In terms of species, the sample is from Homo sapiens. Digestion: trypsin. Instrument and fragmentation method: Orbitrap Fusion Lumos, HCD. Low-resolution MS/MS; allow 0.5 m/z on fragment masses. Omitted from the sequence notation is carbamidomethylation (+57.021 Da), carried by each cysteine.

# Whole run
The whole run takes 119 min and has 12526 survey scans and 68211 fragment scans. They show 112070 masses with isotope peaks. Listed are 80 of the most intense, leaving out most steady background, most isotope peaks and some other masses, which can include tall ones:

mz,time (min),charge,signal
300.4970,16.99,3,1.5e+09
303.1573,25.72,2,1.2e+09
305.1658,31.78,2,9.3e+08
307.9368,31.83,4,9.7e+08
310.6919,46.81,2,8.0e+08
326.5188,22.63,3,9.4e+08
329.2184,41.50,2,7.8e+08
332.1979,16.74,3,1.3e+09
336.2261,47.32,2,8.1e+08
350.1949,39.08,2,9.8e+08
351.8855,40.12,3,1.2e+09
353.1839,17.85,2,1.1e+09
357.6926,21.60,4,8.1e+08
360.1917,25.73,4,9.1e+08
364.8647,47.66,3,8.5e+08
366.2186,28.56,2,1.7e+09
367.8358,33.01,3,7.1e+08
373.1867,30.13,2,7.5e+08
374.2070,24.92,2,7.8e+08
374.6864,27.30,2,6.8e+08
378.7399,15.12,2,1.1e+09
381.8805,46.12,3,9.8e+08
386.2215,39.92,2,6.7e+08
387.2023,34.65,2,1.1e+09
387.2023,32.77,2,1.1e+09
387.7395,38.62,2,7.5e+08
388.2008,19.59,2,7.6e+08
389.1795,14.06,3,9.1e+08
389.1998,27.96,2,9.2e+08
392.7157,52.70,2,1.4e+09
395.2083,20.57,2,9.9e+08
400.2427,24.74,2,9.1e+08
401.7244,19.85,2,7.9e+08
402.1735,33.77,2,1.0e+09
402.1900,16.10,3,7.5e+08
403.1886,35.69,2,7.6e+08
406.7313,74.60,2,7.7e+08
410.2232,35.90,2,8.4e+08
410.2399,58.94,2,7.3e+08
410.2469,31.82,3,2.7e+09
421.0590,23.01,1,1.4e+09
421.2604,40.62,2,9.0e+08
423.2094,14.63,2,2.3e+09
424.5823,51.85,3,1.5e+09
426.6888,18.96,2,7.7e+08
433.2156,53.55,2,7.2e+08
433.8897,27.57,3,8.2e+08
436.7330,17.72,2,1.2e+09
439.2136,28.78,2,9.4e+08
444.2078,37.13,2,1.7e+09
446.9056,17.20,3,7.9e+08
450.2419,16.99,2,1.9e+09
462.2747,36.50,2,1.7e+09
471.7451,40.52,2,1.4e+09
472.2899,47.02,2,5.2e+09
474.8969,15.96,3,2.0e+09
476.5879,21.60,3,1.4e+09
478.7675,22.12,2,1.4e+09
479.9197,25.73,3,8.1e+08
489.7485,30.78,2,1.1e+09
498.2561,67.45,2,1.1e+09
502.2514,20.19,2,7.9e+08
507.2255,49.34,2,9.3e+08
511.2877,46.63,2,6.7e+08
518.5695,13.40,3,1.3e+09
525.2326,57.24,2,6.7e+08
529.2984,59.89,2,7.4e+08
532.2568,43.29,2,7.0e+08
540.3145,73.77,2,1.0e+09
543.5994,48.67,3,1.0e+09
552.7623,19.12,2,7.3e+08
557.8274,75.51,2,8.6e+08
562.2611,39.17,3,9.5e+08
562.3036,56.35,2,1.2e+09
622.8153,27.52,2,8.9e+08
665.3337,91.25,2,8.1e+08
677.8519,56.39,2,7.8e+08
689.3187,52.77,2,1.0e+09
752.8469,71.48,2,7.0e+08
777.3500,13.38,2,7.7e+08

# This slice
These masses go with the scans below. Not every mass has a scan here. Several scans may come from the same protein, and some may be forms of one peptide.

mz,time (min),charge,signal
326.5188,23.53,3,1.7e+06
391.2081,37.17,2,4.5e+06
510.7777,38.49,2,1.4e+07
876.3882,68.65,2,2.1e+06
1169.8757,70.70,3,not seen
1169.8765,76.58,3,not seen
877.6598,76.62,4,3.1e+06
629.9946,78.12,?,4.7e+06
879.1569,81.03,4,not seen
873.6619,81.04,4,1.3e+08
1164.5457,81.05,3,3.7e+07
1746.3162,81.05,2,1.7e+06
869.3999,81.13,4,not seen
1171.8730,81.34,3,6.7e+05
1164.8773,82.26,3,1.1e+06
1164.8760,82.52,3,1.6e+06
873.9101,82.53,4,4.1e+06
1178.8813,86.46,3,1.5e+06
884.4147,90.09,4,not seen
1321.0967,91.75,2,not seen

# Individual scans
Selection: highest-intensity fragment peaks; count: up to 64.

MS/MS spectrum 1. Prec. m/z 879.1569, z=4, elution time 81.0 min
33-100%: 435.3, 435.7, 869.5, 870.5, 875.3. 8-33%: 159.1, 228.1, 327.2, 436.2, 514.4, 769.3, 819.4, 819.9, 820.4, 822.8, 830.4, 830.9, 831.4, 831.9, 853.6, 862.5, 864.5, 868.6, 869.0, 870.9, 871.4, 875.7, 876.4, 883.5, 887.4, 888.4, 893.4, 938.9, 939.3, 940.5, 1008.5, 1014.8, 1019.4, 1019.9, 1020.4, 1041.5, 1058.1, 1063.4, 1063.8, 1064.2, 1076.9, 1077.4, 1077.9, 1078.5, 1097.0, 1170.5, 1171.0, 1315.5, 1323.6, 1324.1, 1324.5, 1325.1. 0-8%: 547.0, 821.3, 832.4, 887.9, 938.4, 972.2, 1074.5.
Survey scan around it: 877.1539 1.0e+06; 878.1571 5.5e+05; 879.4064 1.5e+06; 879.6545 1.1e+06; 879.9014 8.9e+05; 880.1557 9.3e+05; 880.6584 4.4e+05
Ion assignments: none made
Top candidate: unidentified

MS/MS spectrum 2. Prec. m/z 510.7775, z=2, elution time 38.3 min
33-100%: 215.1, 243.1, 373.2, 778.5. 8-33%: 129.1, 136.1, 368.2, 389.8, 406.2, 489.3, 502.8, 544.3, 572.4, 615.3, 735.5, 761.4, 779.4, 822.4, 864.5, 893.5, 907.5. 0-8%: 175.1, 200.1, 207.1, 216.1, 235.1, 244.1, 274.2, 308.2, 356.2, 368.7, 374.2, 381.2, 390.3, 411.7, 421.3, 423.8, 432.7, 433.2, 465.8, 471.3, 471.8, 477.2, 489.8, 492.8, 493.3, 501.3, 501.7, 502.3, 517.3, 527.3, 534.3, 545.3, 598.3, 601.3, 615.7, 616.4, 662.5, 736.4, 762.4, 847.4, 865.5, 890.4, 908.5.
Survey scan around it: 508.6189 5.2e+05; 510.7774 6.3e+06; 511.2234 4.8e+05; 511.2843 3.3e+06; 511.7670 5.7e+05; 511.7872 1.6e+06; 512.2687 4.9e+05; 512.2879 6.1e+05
Ion assignments:
136.1	Y immonium
175.1	y1
215.1	a2
243.1	b2
308.2	y5++
356.2	y3-NH3
373.2	y3
374.2	y3 13C
389.8	y6++
406.2	b3
477.2	b4
527.3	y4-NH3
544.3	y4
545.3	y4 13C
598.3	y5-NH3
615.3	y5
761.4	y6-NH3
762.4	y6-NH3 13C
778.5	y6
779.4	y6 13C
890.4	y7-NH3
907.5	y7
908.5	y7 13C
Top candidate: IEYAK[Carbamyl]PTR - fairly high
Source protein: Heterogeneous nuclear ribonucleoprotein L (HNRNPL, P14866)

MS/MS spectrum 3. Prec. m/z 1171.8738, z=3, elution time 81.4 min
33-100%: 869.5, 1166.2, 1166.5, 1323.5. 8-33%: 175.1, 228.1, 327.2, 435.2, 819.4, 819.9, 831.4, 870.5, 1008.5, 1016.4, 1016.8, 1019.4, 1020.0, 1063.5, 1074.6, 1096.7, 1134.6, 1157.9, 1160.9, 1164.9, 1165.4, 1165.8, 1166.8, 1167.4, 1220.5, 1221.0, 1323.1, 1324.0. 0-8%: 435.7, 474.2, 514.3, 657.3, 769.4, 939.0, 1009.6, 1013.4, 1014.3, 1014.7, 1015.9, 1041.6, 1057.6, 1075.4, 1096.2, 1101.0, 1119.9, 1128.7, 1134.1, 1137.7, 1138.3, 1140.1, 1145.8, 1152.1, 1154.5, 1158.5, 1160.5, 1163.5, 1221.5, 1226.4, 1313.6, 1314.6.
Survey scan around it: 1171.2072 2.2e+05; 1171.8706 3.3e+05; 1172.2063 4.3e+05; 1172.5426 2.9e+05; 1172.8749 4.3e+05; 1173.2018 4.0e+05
Ion assignments: none made
Top candidate: unidentified

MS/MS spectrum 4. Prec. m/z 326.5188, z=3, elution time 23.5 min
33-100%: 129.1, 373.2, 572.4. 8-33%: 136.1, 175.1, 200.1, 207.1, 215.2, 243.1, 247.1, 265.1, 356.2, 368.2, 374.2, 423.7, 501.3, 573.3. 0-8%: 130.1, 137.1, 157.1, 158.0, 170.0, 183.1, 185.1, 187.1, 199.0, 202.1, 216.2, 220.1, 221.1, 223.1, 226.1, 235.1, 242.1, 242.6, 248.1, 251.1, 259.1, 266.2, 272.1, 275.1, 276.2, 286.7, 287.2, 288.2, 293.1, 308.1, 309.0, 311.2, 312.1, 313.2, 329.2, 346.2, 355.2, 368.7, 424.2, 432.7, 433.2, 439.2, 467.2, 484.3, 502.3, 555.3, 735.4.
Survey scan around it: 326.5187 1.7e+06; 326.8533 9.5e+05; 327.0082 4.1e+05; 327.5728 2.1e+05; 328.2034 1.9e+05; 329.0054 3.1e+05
Against scan 2, this peptide measures about 43.01 Da lighter. The peaks in common include that scan's b2, y1 and y3. Shifted by that mass, divided by the ion's charge: that scan's y4 to 501.3, y5 to 572.4, y5++ to 286.7, y6 to 735.4, y6++ to 368.2.
Ion assignments:
136.1	Y immonium
175.1	y1
187.1	y3++
215.2	a2
243.1	b2
251.1	y4++
276.2	y2
286.7	y5++
355.2	y3-H2O
356.2	y3-NH3
368.2	y6++
373.2	y3
374.2	y3 13C
423.7	y7-H2O++
484.3	y4-NH3
501.3	y4
502.3	y4 13C
572.4	y5
573.3	y5 13C
735.4	y6
Top candidate: IEYAKPTR - high
Source protein: Heterogeneous nuclear ribonucleoprotein L (HNRNPL, P14866)

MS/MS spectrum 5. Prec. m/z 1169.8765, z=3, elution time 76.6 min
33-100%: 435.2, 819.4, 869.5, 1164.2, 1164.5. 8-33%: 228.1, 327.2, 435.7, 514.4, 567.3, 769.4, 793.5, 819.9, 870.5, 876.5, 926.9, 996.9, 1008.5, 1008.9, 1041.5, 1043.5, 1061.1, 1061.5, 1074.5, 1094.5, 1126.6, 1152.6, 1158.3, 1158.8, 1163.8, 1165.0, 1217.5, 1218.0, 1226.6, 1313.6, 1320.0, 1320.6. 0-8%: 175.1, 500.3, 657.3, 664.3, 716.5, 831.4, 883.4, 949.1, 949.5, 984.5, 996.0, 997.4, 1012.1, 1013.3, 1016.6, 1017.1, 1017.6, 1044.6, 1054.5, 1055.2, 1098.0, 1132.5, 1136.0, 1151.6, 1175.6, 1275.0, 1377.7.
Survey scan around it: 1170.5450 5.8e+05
Ion assignments:
175.1	y1
228.1	b2
327.2	b3
435.2	y8++
514.4	y4
657.3	y13++
716.5	b6
819.4	y16++
831.4	b7
869.5	y8
870.5	y8 13C
876.5	y17++
926.9	y18++ or b15-H2O++
984.5	y9
1008.5	y19++
1012.1	y27+++
1041.5	y10
1061.5	y28+++
1074.5	b9
1094.5	y29+++
1098.0	b18++
1151.6	y11-H2O
1152.6	y11-NH3
1164.2	p-H2O+++
1175.6	b10
1217.5	y22++
1226.6	y12
1275.0	y23++
1313.6	y13
1320.6	b23++
1377.7	b11
Top candidate: LNVFKNDQDTW[Oxidation]DYTNPNLSGQGDPGSNPNKR - fairly high
Source protein: Heterogeneous nuclear ribonucleoprotein L (HNRNPL, P14866)

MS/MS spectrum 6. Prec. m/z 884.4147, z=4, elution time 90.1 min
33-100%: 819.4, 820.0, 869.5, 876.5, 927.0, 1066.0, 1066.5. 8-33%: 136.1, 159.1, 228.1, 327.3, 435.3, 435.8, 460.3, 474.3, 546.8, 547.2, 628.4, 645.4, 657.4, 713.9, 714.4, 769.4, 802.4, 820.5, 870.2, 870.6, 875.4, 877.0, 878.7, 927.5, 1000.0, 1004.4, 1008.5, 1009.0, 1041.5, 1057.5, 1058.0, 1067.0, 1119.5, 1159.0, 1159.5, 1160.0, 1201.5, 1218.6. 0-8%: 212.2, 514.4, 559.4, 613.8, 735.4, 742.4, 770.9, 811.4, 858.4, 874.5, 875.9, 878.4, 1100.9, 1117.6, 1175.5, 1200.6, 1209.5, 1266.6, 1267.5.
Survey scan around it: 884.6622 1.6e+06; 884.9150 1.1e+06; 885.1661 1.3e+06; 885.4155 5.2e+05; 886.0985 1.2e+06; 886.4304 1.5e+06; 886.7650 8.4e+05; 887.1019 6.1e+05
Against scan 5, the neutral mass is about 27.02 Da heavier. The peaks in common include that scan's y4, y8, y8++, y10, y13++, y16++, y17++ and y19++.
Ion assignments:
136.1	Y immonium
159.1	W immonium
228.1	b2
327.3	b3
435.3	y8++
474.3	b4
514.4	y4
546.8	y16+++
559.4	b9++
613.8	y12++
628.4	y5
645.4	b5
657.4	y13++
713.9	y14++
742.4	b6-NH3
770.9	y15++
819.4	y16++
869.5	y8
874.5	b7
876.5	y17++
927.0	y18++
1008.5	y19++
1041.5	y10
1066.0	y20++
1117.6	b9
1159.5	y21++
1201.5	b10-NH3
1218.6	b10
Top candidate: LNVFK[Carbamyl]NDQDTWDYTNPNLSGQGDPGSNPNKR - fairly high
Source protein: Heterogeneous nuclear ribonucleoprotein L (HNRNPL, P14866)

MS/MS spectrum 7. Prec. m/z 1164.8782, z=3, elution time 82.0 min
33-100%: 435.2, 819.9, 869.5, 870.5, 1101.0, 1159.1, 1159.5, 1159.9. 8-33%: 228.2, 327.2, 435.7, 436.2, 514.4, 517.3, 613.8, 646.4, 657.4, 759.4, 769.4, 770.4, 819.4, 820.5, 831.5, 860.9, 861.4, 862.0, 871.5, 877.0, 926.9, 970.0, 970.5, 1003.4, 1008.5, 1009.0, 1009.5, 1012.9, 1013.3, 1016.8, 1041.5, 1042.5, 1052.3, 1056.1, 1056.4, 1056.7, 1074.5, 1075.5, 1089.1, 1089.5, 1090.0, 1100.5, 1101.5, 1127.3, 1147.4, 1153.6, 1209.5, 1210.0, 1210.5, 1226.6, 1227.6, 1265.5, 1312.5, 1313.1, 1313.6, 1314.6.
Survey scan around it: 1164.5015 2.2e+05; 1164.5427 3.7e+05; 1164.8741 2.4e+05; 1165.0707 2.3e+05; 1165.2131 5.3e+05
Ion assignments:
228.2	b2
327.2	b3
435.2	y8++
514.4	y4
613.8	y12++
657.4	y13++
819.4	y16++
820.5	b13++
831.5	b7
869.5	y8
870.5	y8 13C
926.9	y18++
1008.5	y19++
1041.5	y10
1042.5	y10 13C
1056.1	y28+++
1074.5	b9
1075.5	b9 13C
1089.1	y29+++
1159.1	y21++
1210.0	y22++
1226.6	y12
1227.6	y12 13C
1312.5	b23++
1313.6	y13
1314.6	y13 13C
Top candidate: LNVFKNDQDTWDYTNPNLSGQGDPGSNPNKR picked at isotope +1 - low; or LNVFKNDQDTWDYTNPN[Deamidated]LSGQGDPGSNPNKR - very low; or LNVFKNDQDTWDYTN[Deamidated]PNLSGQGDPGSNPNKR - very low
Source protein: Heterogeneous nuclear ribonucleoprotein L (HNRNPL, P14866), if the peptide is right

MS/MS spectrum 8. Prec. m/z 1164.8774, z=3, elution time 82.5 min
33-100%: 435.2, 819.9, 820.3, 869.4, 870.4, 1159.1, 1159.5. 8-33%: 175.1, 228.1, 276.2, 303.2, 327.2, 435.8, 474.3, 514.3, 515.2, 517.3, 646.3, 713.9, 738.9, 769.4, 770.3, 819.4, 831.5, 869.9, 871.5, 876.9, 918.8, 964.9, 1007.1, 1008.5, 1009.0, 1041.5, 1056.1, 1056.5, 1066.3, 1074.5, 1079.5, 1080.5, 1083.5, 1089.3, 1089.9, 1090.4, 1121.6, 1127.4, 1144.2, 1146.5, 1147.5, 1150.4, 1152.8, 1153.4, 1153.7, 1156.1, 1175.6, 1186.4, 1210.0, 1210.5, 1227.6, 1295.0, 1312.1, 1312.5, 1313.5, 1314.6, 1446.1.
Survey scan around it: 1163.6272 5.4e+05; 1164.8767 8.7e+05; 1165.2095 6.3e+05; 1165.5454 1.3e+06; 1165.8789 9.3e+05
Relative to scan 5, the neutral mass is about 15.00 Da lighter. The peaks in common include scan 5's y1, y4, y8, y8++, y10, y16++, y17++ and y19++. Shifted by that mass, divided by the ion's charge: that scan's y22++ to 1210.0.
Ion assignments:
175.1	y1
228.1	b2
303.2	y2
327.2	b3
435.2	y8++
474.3	b4
514.3	y4
738.9	b12++
819.9	y16++
831.5	b7
869.4	y8
876.9	y17++
1009.0	y19++
1041.5	y10
1056.5	b9-H2O or y28+++
1074.5	b9
1127.4	y30+++
1159.1	p-H2O+++
1159.5	y21++
1175.6	b10
1210.0	y22++
1227.6	y12
1312.5	b23++
1314.6	y13
1446.1	y26++
Top candidate: LNVFKNDQDTWDYTNPNLSGQ[Deamidated]GDPGSNPNKR - low; or LNVFKNDQDTWDYTNPN[Deamidated]LSGQGDPGSNPNKR - very low; or LNVFKNDQDTWDYTNPNLSGQGDPGSNPN[Deamidated]KR - very low; or LNVFKNDQDTWDYTN[Deamidated]PNLSGQGDPGSNPNKR - very low
The site of the modification is ambiguous.
Source protein: Heterogeneous nuclear ribonucleoprotein L (HNRNPL, P14866)

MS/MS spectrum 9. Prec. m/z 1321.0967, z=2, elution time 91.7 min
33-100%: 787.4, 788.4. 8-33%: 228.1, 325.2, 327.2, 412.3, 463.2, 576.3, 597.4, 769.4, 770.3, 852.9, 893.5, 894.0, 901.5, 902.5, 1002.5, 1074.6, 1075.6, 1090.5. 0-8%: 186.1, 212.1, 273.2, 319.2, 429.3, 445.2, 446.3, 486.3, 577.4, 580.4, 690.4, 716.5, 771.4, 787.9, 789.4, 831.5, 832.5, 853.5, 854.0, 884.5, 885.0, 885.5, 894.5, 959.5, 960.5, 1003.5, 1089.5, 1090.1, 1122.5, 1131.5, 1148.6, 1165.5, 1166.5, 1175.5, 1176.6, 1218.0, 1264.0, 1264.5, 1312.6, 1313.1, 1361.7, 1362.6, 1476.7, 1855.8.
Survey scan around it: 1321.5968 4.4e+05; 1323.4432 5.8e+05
Relative to scan 5, this peptide measures about 866.43 Da lighter. Recurring here: scan 5's b2, b3, b6, b7, b9 and b10.
Ion assignments:
228.1	b2
319.2	y3
327.2	b3
445.2	y5-H2O
463.2	y5
576.3	y6
577.4	y6 13C
690.4	y7
716.5	b6
769.4	y8-H2O
770.3	y8-NH3
771.4	y8-NH3 13C
787.4	y8
831.5	b7
832.5	b7 13C
884.5	y9-NH3
901.5	y9
902.5	y9 13C
959.5	b8
960.5	b8 13C
1002.5	y10
1003.5	y10 13C
1074.6	b9
1075.6	b9 13C
1090.1	b18++
1148.6	y11-NH3
1165.5	y11
1175.5	b10
1361.7	b11
1476.7	b12
Top candidate: LNVFKNDQDTWDYTNPNLSGQGD - high
Source protein: Heterogeneous nuclear ribonucleoprotein L (HNRNPL, P14866)

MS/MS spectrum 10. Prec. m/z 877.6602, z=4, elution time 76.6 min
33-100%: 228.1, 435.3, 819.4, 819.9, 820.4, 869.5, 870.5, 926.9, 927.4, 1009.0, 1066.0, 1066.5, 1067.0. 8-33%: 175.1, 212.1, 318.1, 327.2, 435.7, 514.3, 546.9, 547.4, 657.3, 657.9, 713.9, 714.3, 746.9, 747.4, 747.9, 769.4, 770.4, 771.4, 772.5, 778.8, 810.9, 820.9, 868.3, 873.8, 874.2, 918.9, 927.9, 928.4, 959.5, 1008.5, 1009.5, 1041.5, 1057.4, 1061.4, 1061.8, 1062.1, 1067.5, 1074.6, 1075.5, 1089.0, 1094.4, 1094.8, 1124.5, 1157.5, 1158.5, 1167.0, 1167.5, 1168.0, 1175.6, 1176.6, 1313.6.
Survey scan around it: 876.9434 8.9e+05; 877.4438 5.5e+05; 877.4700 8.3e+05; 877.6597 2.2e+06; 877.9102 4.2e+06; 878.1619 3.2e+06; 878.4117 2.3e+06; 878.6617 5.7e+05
The same neutral mass as scan 5, in a different charge state and at about the same time. The peaks in common include scan 5's y8++, y10, y13, y13++, y16++, y19++, y28+++ and y29+++.
Ion assignments:
175.1	y1
228.1	b2
327.2	b3
435.3	y8++
514.3	y4
546.9	y16+++
657.3	y13++
713.9	y14++
746.9	b12++
771.4	y15++
819.9	y16++
869.5	y8
870.5	y8 13C
927.4	y18++
959.5	b8
1009.0	y19++
1041.5	y10
1061.4	y28+++
1066.5	y20++
1074.6	b9
1075.5	b9 13C
1094.4	y29+++
1157.5	b10-H2O
1167.5	y21++
1175.6	b10
1313.6	y13
Top candidate: LNVFKNDQDTW[Oxidation]DYTNPNLSGQGDPGSNPNKR - fairly high
Source protein: Heterogeneous nuclear ribonucleoprotein L (HNRNPL, P14866)

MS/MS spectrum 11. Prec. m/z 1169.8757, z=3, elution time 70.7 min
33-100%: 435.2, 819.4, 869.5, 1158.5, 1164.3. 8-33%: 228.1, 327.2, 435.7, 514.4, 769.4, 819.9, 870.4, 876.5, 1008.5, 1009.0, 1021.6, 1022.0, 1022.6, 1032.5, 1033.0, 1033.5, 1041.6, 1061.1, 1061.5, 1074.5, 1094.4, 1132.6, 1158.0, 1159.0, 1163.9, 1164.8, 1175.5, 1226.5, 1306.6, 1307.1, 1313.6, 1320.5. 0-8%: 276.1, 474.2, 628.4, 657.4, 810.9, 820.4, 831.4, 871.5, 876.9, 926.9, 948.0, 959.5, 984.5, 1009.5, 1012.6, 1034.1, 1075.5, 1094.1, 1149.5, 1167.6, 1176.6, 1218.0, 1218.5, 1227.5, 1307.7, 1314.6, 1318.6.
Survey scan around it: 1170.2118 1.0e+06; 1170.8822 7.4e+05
Same precursor as scan 5, but 6 min earlier. Shared peaks include that scan's y13, y13++, y16++, y17++, y19++, y22++, y28+++ and y29+++.
Ion assignments:
228.1	b2
327.2	b3
435.2	y8++
474.2	b4
514.4	y4
628.4	y5
657.4	y13++
819.4	y16++
831.4	b7
869.5	y8
870.4	y8 13C
876.5	y17++
959.5	b8
984.5	y9
1009.0	y19++
1032.5	b17-H2O++
1041.6	y10 or b17++
1061.5	y28+++
1074.5	b9
1094.4	y29+++
1132.6	b19-H2O++ or y30+++
1158.0	y21-H2O++
1163.9	p-H2O+++
1175.5	b10
1176.6	b10 13C
1218.0	y22++
1226.5	y12
1227.5	y12 13C
1313.6	y13
1314.6	y13 13C
1320.5	b23++
Top candidate: LNVFKNDQDTW[Oxidation]DYTNPNLSGQGDPGSNPNKR - medium
Source protein: Heterogeneous nuclear ribonucleoprotein L (HNRNPL, P14866), if the peptide is right

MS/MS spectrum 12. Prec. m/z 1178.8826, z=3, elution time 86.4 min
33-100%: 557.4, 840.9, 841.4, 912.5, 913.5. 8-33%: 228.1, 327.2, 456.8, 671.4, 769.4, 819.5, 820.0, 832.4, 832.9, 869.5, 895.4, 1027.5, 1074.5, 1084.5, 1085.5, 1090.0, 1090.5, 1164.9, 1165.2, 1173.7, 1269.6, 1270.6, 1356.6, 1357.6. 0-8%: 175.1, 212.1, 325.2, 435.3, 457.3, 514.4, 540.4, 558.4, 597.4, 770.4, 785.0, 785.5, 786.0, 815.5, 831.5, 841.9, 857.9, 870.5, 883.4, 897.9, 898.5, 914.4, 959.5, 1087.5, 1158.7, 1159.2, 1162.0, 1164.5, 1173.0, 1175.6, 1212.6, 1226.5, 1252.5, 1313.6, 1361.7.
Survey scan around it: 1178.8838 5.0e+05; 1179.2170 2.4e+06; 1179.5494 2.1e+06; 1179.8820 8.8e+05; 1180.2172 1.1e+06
Relative to scan 10, the neutral mass is about 27.01 Da heavier. Recurring here: scan 10's b2, b3, b8, b9, b10 and y1.
Ion assignments:
175.1	y1
228.1	b2
327.2	b3
456.8	y8++
514.4	y9++
540.4	y4-NH3
557.4	y4
558.4	y4 13C
671.4	y5
815.5	y7
831.5	b7
840.9	y16++
895.4	y8-NH3
897.9	y17++
912.5	y8
913.5	y8 13C
959.5	b8
1027.5	y9
1074.5	b9
1084.5	y10
1085.5	y10 13C
1087.5	y20++
1090.5	b18++
1162.0	b20++
1175.6	b10
1212.6	y11
1226.5	b21++
1252.5	y12-NH3
1269.6	y12
1270.6	y12 13C
1356.6	y13
1357.6	y13 13C
1361.7	b11
Top candidate: LNVFKNDQDTWDYTNPNLSGQGDPGSNPNK[Carbamyl]R - fairly high
Source protein: Heterogeneous nuclear ribonucleoprotein L (HNRNPL, P14866)

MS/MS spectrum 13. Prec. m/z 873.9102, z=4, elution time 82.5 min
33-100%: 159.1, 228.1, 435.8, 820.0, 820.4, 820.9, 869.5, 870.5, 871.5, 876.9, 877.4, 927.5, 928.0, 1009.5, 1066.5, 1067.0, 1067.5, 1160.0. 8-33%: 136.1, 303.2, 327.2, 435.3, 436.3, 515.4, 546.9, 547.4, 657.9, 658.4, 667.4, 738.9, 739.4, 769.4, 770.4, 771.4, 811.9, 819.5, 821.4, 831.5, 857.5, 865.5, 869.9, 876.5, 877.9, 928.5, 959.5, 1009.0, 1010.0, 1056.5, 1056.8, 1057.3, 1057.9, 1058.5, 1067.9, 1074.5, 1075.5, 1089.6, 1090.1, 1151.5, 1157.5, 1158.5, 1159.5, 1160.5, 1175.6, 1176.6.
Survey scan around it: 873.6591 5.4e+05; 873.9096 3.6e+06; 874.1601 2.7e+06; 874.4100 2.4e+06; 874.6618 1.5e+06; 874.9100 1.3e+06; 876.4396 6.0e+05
Compared with scan 5, this peptide measures about 15.00 Da lighter. The peaks in common include scan 5's b2, b3, b7, b9, b10, y17++ and y19++. Shifted by that mass, divided by the ion's charge: scan 5's b18++ to 1090.1.
Ion assignments:
136.1	Y immonium
159.1	W immonium
228.1	b2
303.2	y2
327.2	b3
435.8	y8++
515.4	y4
657.9	y13++
738.9	b12++
820.0	y16++
831.5	b7
869.5	p-H2O++++
870.5	y8
871.5	y8 13C
876.9	y17++
927.5	y18++
959.5	b8
1009.0	y19++
1056.5	y28+++ or b9-H2O
1067.0	y20++
1074.5	b9
1075.5	b9 13C
1090.1	b18++
1157.5	b10-H2O
1158.5	b10-NH3
1160.0	y21++
1175.6	b10
1176.6	b10 13C
Top candidate: LNVFKNDQDTWDYTNPNLSGQGDPGSNPN[Deamidated]KR - fairly high; or LNVFKNDQDTWDYTNPNLSGQGDPGSN[Deamidated]PNKR - very low
The site of the modification is ambiguous.
Source protein: Heterogeneous nuclear ribonucleoprotein L (HNRNPL, P14866)

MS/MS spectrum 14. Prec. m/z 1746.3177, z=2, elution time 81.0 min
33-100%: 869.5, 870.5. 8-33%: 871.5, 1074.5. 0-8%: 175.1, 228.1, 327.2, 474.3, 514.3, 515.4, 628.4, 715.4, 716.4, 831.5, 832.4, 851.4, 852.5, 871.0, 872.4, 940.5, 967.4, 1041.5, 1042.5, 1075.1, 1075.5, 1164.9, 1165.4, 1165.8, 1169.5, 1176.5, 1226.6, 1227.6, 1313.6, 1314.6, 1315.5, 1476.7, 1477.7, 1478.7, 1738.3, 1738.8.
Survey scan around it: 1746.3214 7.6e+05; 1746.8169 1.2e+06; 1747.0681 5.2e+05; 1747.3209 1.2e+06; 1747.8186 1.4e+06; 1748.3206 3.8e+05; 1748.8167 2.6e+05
Relative to scan 13, this peptide measures about 0.99 Da lighter. The peaks in common include that scan's b2, b3, b7 and b9.
Ion assignments:
175.1	y1
228.1	b2
327.2	b3
474.3	b4
514.3	y4
515.4	y4 13C
628.4	y5
715.4	y6
716.4	b6
831.5	b7
852.5	y8-NH3
869.5	y8
870.5	y8 13C
1041.5	y10
1042.5	y10 13C
1074.5	b9
1226.6	y12
1227.6	y12 13C
1313.6	y13
1314.6	y13 13C
1476.7	b12
Top candidate: LNVFKNDQDTWDYTNPNLSGQGDPGSNPNKR - high
Source protein: Heterogeneous nuclear ribonucleoprotein L (HNRNPL, P14866)

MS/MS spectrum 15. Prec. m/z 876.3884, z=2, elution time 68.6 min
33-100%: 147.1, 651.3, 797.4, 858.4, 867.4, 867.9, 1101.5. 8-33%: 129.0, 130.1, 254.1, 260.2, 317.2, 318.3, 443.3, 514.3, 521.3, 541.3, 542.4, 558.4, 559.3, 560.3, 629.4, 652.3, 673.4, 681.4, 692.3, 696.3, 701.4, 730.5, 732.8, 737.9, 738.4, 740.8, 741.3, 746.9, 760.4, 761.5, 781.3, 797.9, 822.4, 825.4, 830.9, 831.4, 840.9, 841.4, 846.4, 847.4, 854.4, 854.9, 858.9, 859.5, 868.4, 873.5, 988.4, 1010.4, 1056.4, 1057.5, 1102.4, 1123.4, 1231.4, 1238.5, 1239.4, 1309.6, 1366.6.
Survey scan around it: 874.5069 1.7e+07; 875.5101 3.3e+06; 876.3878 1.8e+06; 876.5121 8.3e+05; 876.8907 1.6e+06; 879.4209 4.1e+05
Ion assignments:
129.0	y1-H2O
147.1	y1
254.1	b3-H2O
260.2	y2
443.3	b5
514.3	b6
521.3	y4
651.3	b7
652.3	b7 13C
681.4	y5
738.4	y6
740.8	y13++
797.4	y14++
825.4	y7
840.9	y15++
867.4	p-H2O++
988.4	y8
1101.5	y9
1102.4	y9 13C
1231.4	b12
1238.5	y10
1239.4	y10 13C
1309.6	y11
1366.6	y12
Top candidate: ASLNGADIYSGCCTLK with a sodium ion in place of a proton (+21.982 Da) (unlocalised) - fairly high
Source protein: Heterogeneous nuclear ribonucleoprotein L (HNRNPL, P14866)

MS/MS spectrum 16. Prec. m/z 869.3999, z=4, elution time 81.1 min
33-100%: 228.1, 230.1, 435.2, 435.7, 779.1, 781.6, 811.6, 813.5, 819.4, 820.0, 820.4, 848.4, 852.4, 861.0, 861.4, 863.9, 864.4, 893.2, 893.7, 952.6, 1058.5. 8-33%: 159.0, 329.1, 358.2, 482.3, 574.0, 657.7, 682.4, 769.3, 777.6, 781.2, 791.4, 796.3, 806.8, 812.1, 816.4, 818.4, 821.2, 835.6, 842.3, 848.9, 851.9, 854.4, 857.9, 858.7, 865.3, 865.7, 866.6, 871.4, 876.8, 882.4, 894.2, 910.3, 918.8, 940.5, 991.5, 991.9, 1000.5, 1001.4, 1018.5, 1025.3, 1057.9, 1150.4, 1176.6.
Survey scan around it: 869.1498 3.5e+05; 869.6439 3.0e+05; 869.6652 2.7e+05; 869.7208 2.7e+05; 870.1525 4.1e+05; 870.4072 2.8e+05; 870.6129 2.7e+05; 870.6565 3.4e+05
Ion assignments: none made
Top candidate: none found

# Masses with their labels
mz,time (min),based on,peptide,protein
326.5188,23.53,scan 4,IEYAKPTR,HNRNPL
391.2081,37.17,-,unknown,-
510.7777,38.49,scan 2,IEYAK[Carbamyl]PTR,HNRNPL
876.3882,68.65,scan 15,ASLNGADIYSGCCTLK + a sodium ion in place of a proton (+21.982 Da) (site open),HNRNPL
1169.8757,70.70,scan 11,LNVFKNDQDTW[Oxidation]DYTNPNLSGQGDPGSNPNKR (uncertain),"HNRNPL, if the peptide is right"
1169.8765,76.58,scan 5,LNVFKNDQDTW[Oxidation]DYTNPNLSGQGDPGSNPNKR,HNRNPL
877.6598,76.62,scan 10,LNVFKNDQDTW[Oxidation]DYTNPNLSGQGDPGSNPNKR,HNRNPL
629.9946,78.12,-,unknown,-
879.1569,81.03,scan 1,unknown,-
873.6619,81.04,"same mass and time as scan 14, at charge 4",LNVFKNDQDTWDYTNPNLSGQGDPGSNPNKR,HNRNPL
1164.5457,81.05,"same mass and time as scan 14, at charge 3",LNVFKNDQDTWDYTNPNLSGQGDPGSNPNKR,HNRNPL
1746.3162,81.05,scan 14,LNVFKNDQDTWDYTNPNLSGQGDPGSNPNKR,HNRNPL
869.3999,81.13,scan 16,unknown,-
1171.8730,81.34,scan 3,unknown,-
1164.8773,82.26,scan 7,LNVFKNDQDTWDYTNPNLSGQGDPGSNPNKR picked at isotope +1 (uncertain),"HNRNPL, if the peptide is right"
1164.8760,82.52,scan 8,LNVFKNDQDTWDYTNPNLSGQ[Deamidated]GDPGSNPNKR (site uncertain),HNRNPL
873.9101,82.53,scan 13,LNVFKNDQDTWDYTNPNLSGQGDPGSNPN[Deamidated]KR (site uncertain),HNRNPL
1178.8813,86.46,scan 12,LNVFKNDQDTWDYTNPNLSGQGDPGSNPNK[Carbamyl]R,HNRNPL
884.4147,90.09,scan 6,LNVFK[Carbamyl]NDQDTWDYTNPNLSGQGDPGSNPNKR,HNRNPL
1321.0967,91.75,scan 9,LNVFKNDQDTWDYTNPNLSGQGD,HNRNPL

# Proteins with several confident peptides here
- Scans 2, 4, 5, 6, 8, 9, 10, 12, 13, 14 and 15: 4 peptides of Heterogeneous nuclear ribonucleoprotein L (HNRNPL, P14866). These scans cover residues 249-303 of its 589 residues. Scans 7 and 11 may belong here too.